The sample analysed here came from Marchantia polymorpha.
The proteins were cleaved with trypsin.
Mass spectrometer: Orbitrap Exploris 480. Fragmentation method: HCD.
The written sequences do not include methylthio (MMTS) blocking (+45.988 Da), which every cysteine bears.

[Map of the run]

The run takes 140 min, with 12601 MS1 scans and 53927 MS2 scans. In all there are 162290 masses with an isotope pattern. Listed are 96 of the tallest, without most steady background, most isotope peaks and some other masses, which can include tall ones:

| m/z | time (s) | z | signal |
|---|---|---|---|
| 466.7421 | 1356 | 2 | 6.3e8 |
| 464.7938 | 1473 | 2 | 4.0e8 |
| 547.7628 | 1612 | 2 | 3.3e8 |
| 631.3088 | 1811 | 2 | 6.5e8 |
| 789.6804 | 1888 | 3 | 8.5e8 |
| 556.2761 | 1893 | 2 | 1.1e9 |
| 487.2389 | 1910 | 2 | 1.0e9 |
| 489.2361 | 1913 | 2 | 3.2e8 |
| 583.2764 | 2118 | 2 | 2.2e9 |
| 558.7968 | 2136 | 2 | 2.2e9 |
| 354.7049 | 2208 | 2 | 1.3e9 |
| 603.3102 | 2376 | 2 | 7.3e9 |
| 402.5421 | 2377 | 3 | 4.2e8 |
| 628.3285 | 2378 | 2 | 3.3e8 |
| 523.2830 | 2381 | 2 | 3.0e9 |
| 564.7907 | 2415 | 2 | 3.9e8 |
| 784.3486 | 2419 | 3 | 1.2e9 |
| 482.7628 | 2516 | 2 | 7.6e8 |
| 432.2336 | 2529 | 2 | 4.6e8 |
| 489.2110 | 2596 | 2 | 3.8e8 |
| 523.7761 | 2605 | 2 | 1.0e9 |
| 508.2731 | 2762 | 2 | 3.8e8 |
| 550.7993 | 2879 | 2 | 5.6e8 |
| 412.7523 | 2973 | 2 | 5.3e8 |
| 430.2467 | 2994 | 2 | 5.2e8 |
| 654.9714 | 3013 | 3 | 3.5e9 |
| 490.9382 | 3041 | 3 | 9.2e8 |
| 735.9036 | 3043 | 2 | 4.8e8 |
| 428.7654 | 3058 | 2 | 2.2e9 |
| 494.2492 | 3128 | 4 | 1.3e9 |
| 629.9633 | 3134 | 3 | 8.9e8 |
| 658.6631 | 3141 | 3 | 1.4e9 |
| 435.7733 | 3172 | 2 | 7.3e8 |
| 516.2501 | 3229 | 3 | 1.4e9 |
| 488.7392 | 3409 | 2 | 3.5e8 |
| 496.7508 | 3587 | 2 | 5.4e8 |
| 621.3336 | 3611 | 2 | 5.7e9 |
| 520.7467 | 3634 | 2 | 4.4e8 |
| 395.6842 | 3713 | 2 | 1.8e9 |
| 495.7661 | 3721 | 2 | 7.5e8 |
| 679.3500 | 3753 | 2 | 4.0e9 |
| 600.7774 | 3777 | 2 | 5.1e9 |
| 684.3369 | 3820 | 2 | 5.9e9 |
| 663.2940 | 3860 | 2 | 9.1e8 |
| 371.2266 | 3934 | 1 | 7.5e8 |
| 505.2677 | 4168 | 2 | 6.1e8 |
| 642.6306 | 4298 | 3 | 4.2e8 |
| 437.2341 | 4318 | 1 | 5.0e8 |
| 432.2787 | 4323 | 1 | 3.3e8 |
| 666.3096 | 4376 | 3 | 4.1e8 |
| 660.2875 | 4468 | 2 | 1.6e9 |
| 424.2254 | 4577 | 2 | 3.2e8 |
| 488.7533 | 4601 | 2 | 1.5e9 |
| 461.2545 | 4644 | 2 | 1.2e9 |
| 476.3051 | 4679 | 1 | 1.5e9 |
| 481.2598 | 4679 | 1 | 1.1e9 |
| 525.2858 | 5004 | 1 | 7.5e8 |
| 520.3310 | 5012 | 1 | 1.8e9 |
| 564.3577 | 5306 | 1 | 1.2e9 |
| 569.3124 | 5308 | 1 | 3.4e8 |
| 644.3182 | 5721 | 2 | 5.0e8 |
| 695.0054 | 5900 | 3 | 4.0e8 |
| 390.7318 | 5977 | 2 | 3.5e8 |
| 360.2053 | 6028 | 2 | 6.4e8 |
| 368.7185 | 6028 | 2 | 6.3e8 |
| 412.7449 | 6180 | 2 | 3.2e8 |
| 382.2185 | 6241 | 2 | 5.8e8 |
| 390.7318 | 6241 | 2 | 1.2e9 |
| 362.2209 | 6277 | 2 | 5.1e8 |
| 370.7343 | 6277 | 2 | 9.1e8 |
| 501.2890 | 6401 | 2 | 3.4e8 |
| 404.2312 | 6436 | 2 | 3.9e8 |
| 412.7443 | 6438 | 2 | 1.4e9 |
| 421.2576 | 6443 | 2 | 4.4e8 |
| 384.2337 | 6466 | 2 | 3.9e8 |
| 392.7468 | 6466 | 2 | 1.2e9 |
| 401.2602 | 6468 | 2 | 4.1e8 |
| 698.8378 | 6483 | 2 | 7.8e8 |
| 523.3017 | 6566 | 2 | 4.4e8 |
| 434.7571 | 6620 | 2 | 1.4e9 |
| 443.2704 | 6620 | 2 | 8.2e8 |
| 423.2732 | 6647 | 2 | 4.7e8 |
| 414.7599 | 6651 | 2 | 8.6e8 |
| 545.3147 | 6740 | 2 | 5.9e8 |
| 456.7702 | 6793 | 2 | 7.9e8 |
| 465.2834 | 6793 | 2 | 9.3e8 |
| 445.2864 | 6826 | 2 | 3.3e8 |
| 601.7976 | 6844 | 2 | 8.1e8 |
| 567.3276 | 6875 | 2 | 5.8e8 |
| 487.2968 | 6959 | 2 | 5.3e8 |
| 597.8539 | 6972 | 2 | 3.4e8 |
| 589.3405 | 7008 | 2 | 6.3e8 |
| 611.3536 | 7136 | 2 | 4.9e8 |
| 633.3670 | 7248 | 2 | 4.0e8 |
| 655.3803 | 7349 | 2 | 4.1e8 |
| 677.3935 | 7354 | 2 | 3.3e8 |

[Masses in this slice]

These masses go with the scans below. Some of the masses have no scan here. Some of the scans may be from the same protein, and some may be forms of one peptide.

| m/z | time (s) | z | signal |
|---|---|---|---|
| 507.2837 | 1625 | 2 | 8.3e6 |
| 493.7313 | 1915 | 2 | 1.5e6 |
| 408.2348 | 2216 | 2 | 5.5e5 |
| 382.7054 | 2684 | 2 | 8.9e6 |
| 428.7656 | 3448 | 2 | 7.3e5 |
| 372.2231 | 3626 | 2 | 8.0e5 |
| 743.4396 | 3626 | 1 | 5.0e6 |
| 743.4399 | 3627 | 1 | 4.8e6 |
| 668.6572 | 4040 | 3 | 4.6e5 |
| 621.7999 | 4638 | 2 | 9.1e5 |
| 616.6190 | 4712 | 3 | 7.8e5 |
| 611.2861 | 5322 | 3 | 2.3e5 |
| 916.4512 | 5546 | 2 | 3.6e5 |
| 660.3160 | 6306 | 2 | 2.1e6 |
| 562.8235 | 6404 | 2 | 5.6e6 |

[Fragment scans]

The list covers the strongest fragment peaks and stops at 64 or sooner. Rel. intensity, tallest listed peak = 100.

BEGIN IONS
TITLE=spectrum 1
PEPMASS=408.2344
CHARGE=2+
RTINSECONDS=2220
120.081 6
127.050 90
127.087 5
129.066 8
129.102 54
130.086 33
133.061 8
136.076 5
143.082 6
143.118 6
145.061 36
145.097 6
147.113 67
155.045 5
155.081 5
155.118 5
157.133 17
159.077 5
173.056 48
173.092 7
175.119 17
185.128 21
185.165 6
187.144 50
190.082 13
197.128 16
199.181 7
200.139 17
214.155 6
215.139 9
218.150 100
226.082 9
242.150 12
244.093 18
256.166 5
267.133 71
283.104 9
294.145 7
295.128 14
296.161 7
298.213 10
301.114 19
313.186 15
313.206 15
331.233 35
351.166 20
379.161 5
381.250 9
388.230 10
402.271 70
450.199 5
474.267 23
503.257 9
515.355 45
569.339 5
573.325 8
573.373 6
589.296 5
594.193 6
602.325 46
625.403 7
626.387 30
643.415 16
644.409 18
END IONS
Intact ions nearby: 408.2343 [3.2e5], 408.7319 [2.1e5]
Peptide call: GDQLAIAK
Match probability: 0.99
From: Plasma membrane ATPase (Mp_3g12390, A0AAF6B024)
Peak assignments: 129.102 y1-H2O+ | 130.086 y1-NH3+ | 145.061 a2+ | 147.113 y1+ | 155.045 b2-H2O+ | 157.133 internal LA-CO | 173.056 b2+ | 185.128 internal LA | 200.139 y2-H2O+ | 214.155 internal QL-CO | 218.150 y2+ | 242.150 internal QL | 244.093 internal DQ | 256.166 internal AIA | 283.104 b3-H2O+ | 298.213 internal LAI | 301.114 b3+ | 313.186 internal QLA | 331.233 y3+ | 402.271 y4+ | 515.355 y5+ | 626.387 y6-NH3+ | 643.415 y6+

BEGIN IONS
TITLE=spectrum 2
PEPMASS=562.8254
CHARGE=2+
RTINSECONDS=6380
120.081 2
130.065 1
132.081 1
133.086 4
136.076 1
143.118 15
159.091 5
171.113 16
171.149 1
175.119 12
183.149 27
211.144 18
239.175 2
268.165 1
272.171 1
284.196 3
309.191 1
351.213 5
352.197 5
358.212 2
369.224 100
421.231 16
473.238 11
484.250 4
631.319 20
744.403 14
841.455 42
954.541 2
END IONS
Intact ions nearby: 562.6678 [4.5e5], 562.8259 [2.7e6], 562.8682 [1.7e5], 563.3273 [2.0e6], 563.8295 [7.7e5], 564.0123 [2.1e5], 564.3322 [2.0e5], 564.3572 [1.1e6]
Peptide call: GLLPLFDPPR
Match probability: 0.99
From: Plasma membrane ATPase (Mp_3g12390, A0AAF6B024)
Peak assignments: 120.081 Imm-F | 143.118 a2+ | 171.113 b2+ | 175.119 y1+ | 183.149 internal LP-CO | 211.144 internal LP | 272.171 y2+ | 284.196 b3+ | 351.213 y3-H2O+ | 352.197 y3-NH3+ | 358.212 internal PLF | 369.224 y3+ | 421.231 y7++ | 473.238 internal PLFD | 484.250 y4+ | 631.319 y5+ | 744.403 y6+ | 841.455 y7+ | 954.541 y8+

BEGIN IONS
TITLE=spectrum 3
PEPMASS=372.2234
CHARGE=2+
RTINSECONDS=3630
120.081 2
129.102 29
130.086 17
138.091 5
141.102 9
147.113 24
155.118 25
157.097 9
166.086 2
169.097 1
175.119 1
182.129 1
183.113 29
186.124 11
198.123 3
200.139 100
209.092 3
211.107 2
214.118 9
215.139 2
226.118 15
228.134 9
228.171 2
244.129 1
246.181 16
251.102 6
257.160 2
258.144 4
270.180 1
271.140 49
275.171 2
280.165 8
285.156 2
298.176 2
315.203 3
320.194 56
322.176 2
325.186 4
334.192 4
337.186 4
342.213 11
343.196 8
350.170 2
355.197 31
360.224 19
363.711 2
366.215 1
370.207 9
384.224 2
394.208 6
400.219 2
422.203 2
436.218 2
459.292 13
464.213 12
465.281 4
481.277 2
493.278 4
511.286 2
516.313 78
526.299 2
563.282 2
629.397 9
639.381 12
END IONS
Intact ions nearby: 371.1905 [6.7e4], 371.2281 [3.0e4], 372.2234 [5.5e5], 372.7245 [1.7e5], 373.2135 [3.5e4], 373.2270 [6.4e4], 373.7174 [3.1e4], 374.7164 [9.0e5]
Peptide call: NLGVNVK
Match probability: 0.99
From: Plasma membrane ATPase (Mp_3g12390, A0AAF6B024)
Peak assignments: 129.102 y1-H2O+ | 130.086 y1-NH3+ | 147.113 y1+ | 157.097 internal GV | 186.124 internal VN-CO | 200.139 a2+ | 211.107 b2-NH3+ | 214.118 internal VN | 228.134 b2+ | 228.171 y2-H2O+ | 246.181 y2+ | 257.160 a3+ | 270.180 internal LGV | 271.140 internal GVN | 285.156 b3+ | 315.203 y6++ | 342.213 y3-H2O+ | 343.196 y3-NH3+ | 360.224 y3+ | 363.711 precursor-NH3++ | 366.215 b4-H2O+ | 370.207 internal GVNV | 384.224 b4+ | 459.292 y4+ | 516.313 y5+ | 629.397 y6+

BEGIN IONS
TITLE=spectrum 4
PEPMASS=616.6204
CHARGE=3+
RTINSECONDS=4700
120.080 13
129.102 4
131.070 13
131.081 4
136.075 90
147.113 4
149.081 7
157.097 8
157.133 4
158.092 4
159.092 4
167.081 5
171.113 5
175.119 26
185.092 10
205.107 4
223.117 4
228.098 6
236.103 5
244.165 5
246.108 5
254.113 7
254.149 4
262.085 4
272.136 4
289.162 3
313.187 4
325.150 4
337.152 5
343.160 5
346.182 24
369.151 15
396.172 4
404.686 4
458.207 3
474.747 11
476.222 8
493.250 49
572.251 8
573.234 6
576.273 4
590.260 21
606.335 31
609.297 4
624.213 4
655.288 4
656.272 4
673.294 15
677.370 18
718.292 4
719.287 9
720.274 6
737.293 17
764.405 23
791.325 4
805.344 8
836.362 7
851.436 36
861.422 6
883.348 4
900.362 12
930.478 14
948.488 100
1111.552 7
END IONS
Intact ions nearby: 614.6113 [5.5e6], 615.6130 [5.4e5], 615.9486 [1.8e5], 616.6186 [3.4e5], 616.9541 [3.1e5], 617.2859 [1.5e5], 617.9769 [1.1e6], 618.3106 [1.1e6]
Peptide call: LGM(ox)GTNM(ox)YPSSALFGNR
Match probability: 0.99
From: Plasma membrane ATPase (Mp_3g12390, A0AAF6B024)
Peak assignments: 120.080 Imm-F | 136.075 Imm-Y | 157.097 internal PS-CO | 158.092 y1-NH3+ | 167.081 internal PS-H2O | 171.113 b2+ | 175.119 y1+ | 185.092 internal PS | 228.098 internal SSA-H2O | 246.108 internal SSA | 254.149 b3-CH4SO+ | 262.085 internal NM(ox) | 272.136 y2-NH3+ | 289.162 y2+ | 343.160 internal PSSA | 346.182 y3+ | 458.207 b5-H2O+ | 474.747 y9++ | 493.250 y4+ | 572.251 b6-H2O+ | 573.234 b6-NH3+ | 590.260 b6+ | 606.335 y5+ | 673.294 b7-CH4SO+ | 677.370 y6+ | 719.287 b7-H2O+ | 720.274 b7-NH3+ | 737.293 b7+ | 764.405 y7+ | 836.362 b8-CH4SO+ | 851.436 y8+ | 900.362 b8+ | 930.478 y9-H2O+ | 948.488 y9+ | 1111.552 y10+

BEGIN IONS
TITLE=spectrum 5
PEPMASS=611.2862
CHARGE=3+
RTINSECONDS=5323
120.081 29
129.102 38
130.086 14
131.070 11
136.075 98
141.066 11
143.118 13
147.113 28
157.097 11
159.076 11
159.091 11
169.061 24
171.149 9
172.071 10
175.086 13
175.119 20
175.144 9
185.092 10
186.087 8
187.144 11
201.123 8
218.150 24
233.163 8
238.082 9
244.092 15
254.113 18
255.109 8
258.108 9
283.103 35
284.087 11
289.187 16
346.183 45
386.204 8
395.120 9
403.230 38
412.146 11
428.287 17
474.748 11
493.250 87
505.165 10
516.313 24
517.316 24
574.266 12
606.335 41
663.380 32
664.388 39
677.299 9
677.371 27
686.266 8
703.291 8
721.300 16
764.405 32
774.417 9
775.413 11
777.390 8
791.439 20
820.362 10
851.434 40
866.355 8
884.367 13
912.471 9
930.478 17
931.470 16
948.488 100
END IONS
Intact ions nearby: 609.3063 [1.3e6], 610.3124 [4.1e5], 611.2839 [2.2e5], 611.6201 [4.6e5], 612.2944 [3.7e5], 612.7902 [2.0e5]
Relative to scan 4, this peptide measures about 16.00 Da lighter. Recurring here: scan 4's y3+, y4+, y5+, y6+, y7+, y8+, y9+ and y9++. Shifted by that mass: that scan's b6+ to 574.266, b7+ to 721.300, b8+ to 884.367.
Peptide call: LGMGTNM(ox)YPSSALFGNR
Match probability: 0.75
Could also be: LGM(ox)GTNMYPSSALFGNR, 0.25
From: Plasma membrane ATPase (Mp_3g12390, A0AAF6B024)
Peak assignments under the best match: 120.081 Imm-F | 136.075 Imm-Y | 141.066 internal GT-H2O | 143.118 a2+ | 157.097 internal PS-CO | 159.076 internal GT | 172.071 internal GN | 175.119 y1+ | 185.092 internal PS | 346.183 y3+ | 474.748 y9++ | 493.250 y4+ | 574.266 b6+ | 606.335 y5+ | 677.371 y6+ | 703.291 b7-H2O+ | 721.300 b7+ | 764.405 y7+ | 820.362 b8-CH4SO+ | 851.434 y8+ | 866.355 b8-H2O+ | 884.367 b8+ | 930.478 y9-H2O+ | 931.470 y9-NH3+ | 948.488 y9+

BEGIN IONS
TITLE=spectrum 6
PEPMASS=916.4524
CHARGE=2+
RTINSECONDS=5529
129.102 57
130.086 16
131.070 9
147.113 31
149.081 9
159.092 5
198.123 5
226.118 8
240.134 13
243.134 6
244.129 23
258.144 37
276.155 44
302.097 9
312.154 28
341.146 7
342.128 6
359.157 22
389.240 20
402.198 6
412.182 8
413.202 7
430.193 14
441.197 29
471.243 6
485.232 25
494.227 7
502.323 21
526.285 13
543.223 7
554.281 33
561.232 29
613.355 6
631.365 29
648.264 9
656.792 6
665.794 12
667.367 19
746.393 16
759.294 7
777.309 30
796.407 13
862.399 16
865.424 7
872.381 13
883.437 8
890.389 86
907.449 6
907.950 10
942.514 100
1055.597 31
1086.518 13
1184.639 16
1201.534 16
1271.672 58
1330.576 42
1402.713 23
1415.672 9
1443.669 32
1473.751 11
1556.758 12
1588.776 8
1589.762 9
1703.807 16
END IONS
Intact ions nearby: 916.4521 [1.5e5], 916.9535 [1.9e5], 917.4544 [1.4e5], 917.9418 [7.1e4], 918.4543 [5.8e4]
Peptide call: KDDAMSELPVDELIEK
Match probability: 0.99
From: Plasma membrane ATPase (Mp_3g12390, A0AAF6B024)
Peak assignments: 129.102 y1-H2O+ | 130.086 y1-NH3+ | 147.113 y1+ | 226.118 b2-H2O+ | 243.134 internal EL | 244.129 b2+ | 258.144 y2-H2O+ | 276.155 y2+ | 302.097 internal DDA | 312.154 internal PVD | 341.146 b3-H2O+ | 342.128 b3-NH3+ | 359.157 b3+ | 389.240 y3+ | 402.198 a4+ | 412.182 b4-H2O+ | 430.193 b4+ | 441.197 internal PVDE | 471.243 internal DELI | 494.227 b9++ | 502.323 y4+ | 543.223 b5-H2O+ | 554.281 internal PVDEL | 561.232 b5+ | 613.355 y5-H2O+ | 631.365 y5+ | 648.264 b6+ | 656.792 b12-H2O++ | 665.794 b12++ | 667.367 internal PVDELI | 746.393 y6+ | 759.294 b7-H2O+ | 777.309 b7+ | 862.399 a8+ | 872.381 b8-H2O+ | 890.389 b8+ | 907.449 precursor-H2O++ | 907.950 precursor-H2O++ isotope | 942.514 y8+ | 1055.597 y9+ | 1086.518 b10+ | 1184.639 y10+ | 1201.534 b11+ | 1271.672 y11+ | 1330.576 b12+ | 1402.713 y12+ | 1415.672 a13+ | 1443.669 b13+ | 1473.751 y13+ | 1556.758 b14+ | 1588.776 y14+ | 1703.807 y15+

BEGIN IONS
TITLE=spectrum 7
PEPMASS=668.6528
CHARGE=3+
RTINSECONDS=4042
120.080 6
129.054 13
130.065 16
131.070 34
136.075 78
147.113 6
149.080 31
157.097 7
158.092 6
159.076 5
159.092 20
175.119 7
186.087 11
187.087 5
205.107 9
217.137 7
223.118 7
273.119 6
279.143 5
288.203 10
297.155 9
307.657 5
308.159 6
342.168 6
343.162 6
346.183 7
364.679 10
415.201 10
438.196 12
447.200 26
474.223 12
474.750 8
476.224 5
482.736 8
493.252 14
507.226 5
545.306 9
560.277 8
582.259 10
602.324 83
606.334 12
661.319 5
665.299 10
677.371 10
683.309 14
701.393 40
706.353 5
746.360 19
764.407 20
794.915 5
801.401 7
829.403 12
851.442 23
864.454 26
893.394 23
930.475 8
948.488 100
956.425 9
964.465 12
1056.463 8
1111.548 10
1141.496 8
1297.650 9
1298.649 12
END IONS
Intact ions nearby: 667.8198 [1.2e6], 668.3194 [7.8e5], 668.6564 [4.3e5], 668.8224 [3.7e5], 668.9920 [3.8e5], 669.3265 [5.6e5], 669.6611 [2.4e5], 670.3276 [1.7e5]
Against scan 4, the neutral mass is about 156.10 Da heavier. Recurring here: that scan's y4+, y5+, y6+, y7+, y8+, y9+, y9++ and y10+. Moved by the same mass: scan 4's b6+ to 746.360 (b7+ here), b7+ to 893.394 (b8+ here), b8+ to 1056.463 (b9+ here).
Peptide call: RLGM(ox)GTNM(ox)YPSSALFGNR
Match probability: 0.99
From: Plasma membrane ATPase (Mp_3g12390, A0AAF6B024)
Peak assignments: 120.080 Imm-F | 136.075 Imm-Y | 158.092 y1-NH3+ | 159.076 internal GT | 175.119 y1+ | 273.119 internal GTN | 307.657 b6-H2O++ | 343.162 internal PSSA | 346.183 y3+ | 364.679 b7-H2O++ | 438.196 b8-H2O++ | 447.200 b8++ | 474.750 y9++ | 476.224 y4-NH3+ | 493.252 y4+ | 606.334 y5+ | 677.371 y6+ | 746.360 b7+ | 764.407 y7+ | 829.403 b8-CH4SO+ | 851.442 y8+ | 893.394 b8+ | 930.475 y9-H2O+ | 948.488 y9+ | 1056.463 b9+ | 1111.548 y10+

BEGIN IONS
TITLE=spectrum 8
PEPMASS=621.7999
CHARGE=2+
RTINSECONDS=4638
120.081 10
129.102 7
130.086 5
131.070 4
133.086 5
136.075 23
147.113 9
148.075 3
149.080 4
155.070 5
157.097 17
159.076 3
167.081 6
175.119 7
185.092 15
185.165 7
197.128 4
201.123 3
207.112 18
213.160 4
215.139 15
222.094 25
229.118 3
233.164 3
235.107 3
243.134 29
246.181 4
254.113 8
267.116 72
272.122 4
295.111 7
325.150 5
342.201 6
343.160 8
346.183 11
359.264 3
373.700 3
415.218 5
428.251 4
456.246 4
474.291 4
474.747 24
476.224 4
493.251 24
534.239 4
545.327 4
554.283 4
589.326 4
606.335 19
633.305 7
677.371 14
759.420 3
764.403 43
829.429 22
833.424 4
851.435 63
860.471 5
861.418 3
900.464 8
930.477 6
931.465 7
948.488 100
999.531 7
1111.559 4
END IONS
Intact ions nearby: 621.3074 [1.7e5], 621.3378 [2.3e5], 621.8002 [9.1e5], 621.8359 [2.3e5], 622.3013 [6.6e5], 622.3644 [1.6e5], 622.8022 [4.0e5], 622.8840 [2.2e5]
Compared with scan 4, the neutral mass is about 605.25 Da lighter. The peaks in common include scan 4's y4+, y5+, y6+, y7+, y8+, y9+, y9++ and y10+. Moved by the same mass: that scan's b8+ to 295.111 (b2+ here).
Peptide call: MYPSSALFGNR
Match probability: 0.99
From: Plasma membrane ATPase (Mp_3g12390, A0AAF6B024)
Peak assignments: 120.081 Imm-F | 136.075 Imm-Y | 157.097 internal PS-CO | 159.076 internal SA | 167.081 internal PS-H2O | 175.119 y1+ | 185.092 internal PS | 254.113 internal PSS-H2O | 267.116 a2+ | 272.122 internal PSS | 295.111 b2+ | 343.160 internal PSSA | 346.183 y3+ | 373.700 y7-H2O++ | 456.246 internal PSSAL | 474.747 y9++ | 476.224 y4-NH3+ | 493.251 y4+ | 606.335 y5+ | 677.371 y6+ | 764.403 y7+ | 833.424 y8-H2O+ | 851.435 y8+ | 930.477 y9-H2O+ | 931.465 y9-NH3+ | 948.488 y9+ | 1111.559 y10+

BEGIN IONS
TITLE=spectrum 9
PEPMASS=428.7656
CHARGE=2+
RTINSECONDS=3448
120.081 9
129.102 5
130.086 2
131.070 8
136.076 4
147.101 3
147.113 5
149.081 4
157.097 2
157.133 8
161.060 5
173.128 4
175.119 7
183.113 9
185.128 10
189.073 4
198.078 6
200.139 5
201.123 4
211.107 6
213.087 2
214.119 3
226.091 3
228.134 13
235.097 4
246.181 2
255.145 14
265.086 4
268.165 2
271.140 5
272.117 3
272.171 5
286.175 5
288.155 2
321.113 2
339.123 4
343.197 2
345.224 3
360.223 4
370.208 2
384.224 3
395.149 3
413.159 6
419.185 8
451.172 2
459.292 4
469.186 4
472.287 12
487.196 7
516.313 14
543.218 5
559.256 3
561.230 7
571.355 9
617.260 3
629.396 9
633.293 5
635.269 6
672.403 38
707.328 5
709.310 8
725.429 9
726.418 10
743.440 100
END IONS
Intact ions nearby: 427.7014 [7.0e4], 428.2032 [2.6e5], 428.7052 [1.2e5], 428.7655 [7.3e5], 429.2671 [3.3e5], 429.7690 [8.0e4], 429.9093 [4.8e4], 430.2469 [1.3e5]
Compared with scan 3, the neutral mass is about 113.08 Da heavier. The peaks in common include that scan's y1+, y2+, y3+, y4+, y5+ and y6+.
Peptide call: LNLGVNVK
Match probability: 0.99
From: Plasma membrane ATPase (Mp_3g12390, A0AAF6B024)
Peak assignments: 129.102 y1-H2O+ | 130.086 y1-NH3+ | 147.113 y1+ | 200.139 a2+ | 211.107 b2-NH3+ | 228.134 b2+ | 246.181 y2+ | 271.140 internal GVN | 343.197 y3-NH3+ | 360.223 y3+ | 370.208 internal GVNV | 384.224 internal NLGV | 459.292 y4+ | 516.313 y5+ | 629.396 y6+ | 726.418 y7-NH3+ | 743.440 y7+

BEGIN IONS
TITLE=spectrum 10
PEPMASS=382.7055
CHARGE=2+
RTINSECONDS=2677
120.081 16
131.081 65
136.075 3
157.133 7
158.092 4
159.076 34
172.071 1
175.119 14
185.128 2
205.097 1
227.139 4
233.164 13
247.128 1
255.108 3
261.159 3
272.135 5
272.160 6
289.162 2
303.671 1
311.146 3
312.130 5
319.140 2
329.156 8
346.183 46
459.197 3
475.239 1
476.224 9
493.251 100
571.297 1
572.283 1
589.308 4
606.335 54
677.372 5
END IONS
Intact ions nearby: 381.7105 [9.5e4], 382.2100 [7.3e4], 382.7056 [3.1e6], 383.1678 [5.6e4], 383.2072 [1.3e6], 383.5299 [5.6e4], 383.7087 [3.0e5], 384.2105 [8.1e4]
Relative to scan 8, the neutral mass is about 478.19 Da lighter. Recurring here: that scan's y1+, y3+, y4+, y5+ and y6+.
Peptide call: SALFGNR
Match probability: 0.99
From: Plasma membrane ATPase (Mp_3g12390, A0AAF6B024)
Peak assignments: 120.081 Imm-F | 131.081 a2+ | 157.133 internal AL-CO | 158.092 y1-NH3+ | 159.076 b2+ | 172.071 internal GN | 175.119 y1+ | 185.128 internal AL | 205.097 internal FG | 233.164 internal LF-CO | 247.128 y4++ | 261.159 internal LF | 272.135 y2-NH3+ | 272.160 b3+ | 289.162 y2+ | 303.671 y5++ | 319.140 internal FGN | 329.156 y3-NH3+ | 346.183 y3+ | 475.239 y4-H2O+ | 476.224 y4-NH3+ | 493.251 y4+ | 572.283 b6-H2O+ | 589.308 y5-NH3+ | 606.335 y5+ | 677.372 y6+

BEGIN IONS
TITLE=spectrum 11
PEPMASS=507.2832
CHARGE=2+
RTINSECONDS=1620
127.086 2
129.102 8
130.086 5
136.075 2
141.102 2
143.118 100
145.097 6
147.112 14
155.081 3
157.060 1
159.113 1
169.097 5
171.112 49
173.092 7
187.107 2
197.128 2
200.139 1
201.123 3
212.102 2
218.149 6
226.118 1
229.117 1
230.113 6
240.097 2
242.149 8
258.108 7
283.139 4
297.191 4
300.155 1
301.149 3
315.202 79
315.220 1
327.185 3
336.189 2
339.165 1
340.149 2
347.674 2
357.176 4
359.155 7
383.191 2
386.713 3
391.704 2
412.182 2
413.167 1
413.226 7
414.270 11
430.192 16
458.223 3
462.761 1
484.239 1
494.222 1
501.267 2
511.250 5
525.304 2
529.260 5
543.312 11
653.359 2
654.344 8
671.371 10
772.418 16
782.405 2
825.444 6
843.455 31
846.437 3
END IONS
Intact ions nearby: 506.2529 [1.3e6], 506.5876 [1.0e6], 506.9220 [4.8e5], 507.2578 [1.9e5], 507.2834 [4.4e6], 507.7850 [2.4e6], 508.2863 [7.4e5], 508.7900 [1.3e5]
Peptide call: AVATQEVPAK
Match probability: 0.99
From: Plasma membrane ATPase (Mp_3g12390, A0AAF6B024)
Peak assignments: 129.102 y1-H2O+ | 130.086 y1-NH3+ | 141.102 internal PA-CO | 143.118 a2+ | 145.097 internal AT-CO | 147.112 y1+ | 155.081 internal AT-H2O | 169.097 internal PA | 171.112 b2+ | 173.092 internal AT | 197.128 internal VP | 200.139 y2-H2O+ | 201.123 y2-NH3+ | 212.102 internal TQ-H2O | 218.149 y2+ | 229.117 internal EV | 230.113 internal TQ | 240.097 internal QE-H2O | 242.149 b3+ | 258.108 internal QE | 283.139 internal ATQ-H2O | 297.191 y3-H2O+ | 301.149 internal ATQ | 315.202 y3+ | 327.185 y6-H2O++ | 336.189 y6++ | 339.165 internal QEV-H2O | 357.176 internal QEV | 359.155 internal TQE | 386.713 y7++ | 413.226 y8-H2O++ | 414.270 y4+ | 430.192 internal ATQE | 458.223 internal TQEV | 462.761 y9-H2O++ | 525.304 y5-H2O+ | 543.312 y5+ | 653.359 y6-H2O+ | 654.344 y6-NH3+ | 671.371 y6+ | 772.418 y7+ | 825.444 y8-H2O+ | 843.455 y8+

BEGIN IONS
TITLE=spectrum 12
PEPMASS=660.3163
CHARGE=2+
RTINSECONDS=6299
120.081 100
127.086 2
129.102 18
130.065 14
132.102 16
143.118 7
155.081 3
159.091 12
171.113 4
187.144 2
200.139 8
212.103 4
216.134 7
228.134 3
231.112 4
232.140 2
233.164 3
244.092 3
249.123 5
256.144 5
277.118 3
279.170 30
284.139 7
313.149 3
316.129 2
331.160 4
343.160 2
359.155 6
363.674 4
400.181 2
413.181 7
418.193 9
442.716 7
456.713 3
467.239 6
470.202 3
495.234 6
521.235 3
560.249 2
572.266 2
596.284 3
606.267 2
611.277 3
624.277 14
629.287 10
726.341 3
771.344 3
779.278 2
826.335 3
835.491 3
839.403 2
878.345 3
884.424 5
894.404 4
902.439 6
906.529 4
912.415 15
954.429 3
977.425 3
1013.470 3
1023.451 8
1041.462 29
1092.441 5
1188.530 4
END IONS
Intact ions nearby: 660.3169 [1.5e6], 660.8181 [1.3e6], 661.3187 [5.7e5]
Peptide call: SKDSPGGPWEFL
Match probability: 0.99
From: Plasma membrane ATPase (Mp_3g12390, A0AAF6B024)
Peak assignments: 120.081 Imm-F | 127.086 internal PG-CO | 132.102 y1+ | 155.081 internal PG | 159.091 Imm-W | 212.103 internal PGG | 216.134 b2+ | 249.123 internal EF-CO | 256.144 internal PW-CO | 277.118 internal EF | 279.170 y2+ | 284.139 internal PW | 313.149 b3-H2O+ | 316.129 internal WE | 331.160 b3+ | 363.674 b8++ | 400.181 b4-H2O+ | 413.181 internal PWE | 418.193 b4+ | 456.713 b9++ | 470.202 internal GPWE | 495.234 internal PGGPW | 521.235 b10++ | 560.249 internal PWEF | 572.266 b6+ | 611.277 b7-H2O+ | 624.277 internal PGGPWE | 629.287 b7+ | 726.341 b8+ | 884.424 y8-H2O+ | 894.404 b9-H2O+ | 902.439 y8+ | 912.415 b9+ | 1013.470 a10+ | 1023.451 b10-H2O+ | 1041.462 b10+ | 1188.530 b11+

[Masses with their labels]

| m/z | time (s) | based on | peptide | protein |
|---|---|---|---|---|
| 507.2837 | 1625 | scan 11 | AVATQEVPAK | Plasma membrane ATPase (A0AAF6B024) |
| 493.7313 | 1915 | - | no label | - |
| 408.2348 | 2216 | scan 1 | GDQLAIAK | Plasma membrane ATPase (A0AAF6B024) |
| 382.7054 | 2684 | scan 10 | SALFGNR | Plasma membrane ATPase (A0AAF6B024) |
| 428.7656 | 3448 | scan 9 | LNLGVNVK | Plasma membrane ATPase (A0AAF6B024) |
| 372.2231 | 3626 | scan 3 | NLGVNVK | Plasma membrane ATPase (A0AAF6B024) |
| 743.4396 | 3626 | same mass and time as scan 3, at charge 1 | NLGVNVK | Plasma membrane ATPase (A0AAF6B024) |
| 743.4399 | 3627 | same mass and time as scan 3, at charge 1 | NLGVNVK | Plasma membrane ATPase (A0AAF6B024) |
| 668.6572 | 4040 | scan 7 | RLGM(ox)GTNM(ox)YPSSALFGNR | Plasma membrane ATPase (A0AAF6B024) |
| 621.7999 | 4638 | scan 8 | MYPSSALFGNR | Plasma membrane ATPase (A0AAF6B024) |
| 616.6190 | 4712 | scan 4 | LGM(ox)GTNM(ox)YPSSALFGNR | Plasma membrane ATPase (A0AAF6B024) |
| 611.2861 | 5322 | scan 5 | LGMGTNM(ox)YPSSALFGNR (site uncertain) | Plasma membrane ATPase (A0AAF6B024) |
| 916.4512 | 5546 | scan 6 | KDDAMSELPVDELIEK | Plasma membrane ATPase (A0AAF6B024) |
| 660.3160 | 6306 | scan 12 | SKDSPGGPWEFL | Plasma membrane ATPase (A0AAF6B024) |
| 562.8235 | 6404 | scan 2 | GLLPLFDPPR | Plasma membrane ATPase (A0AAF6B024) |

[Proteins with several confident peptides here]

- Scans 1, 2, 3, 4, 5, 6, 7, 8, 9, 10, 11 and 12: 11 peptides of Plasma membrane ATPase (Mp_3g12390, A0AAF6B024). These scans cover residues 463-494, 505-512, 516-523 and 528-561 of its 952 residues.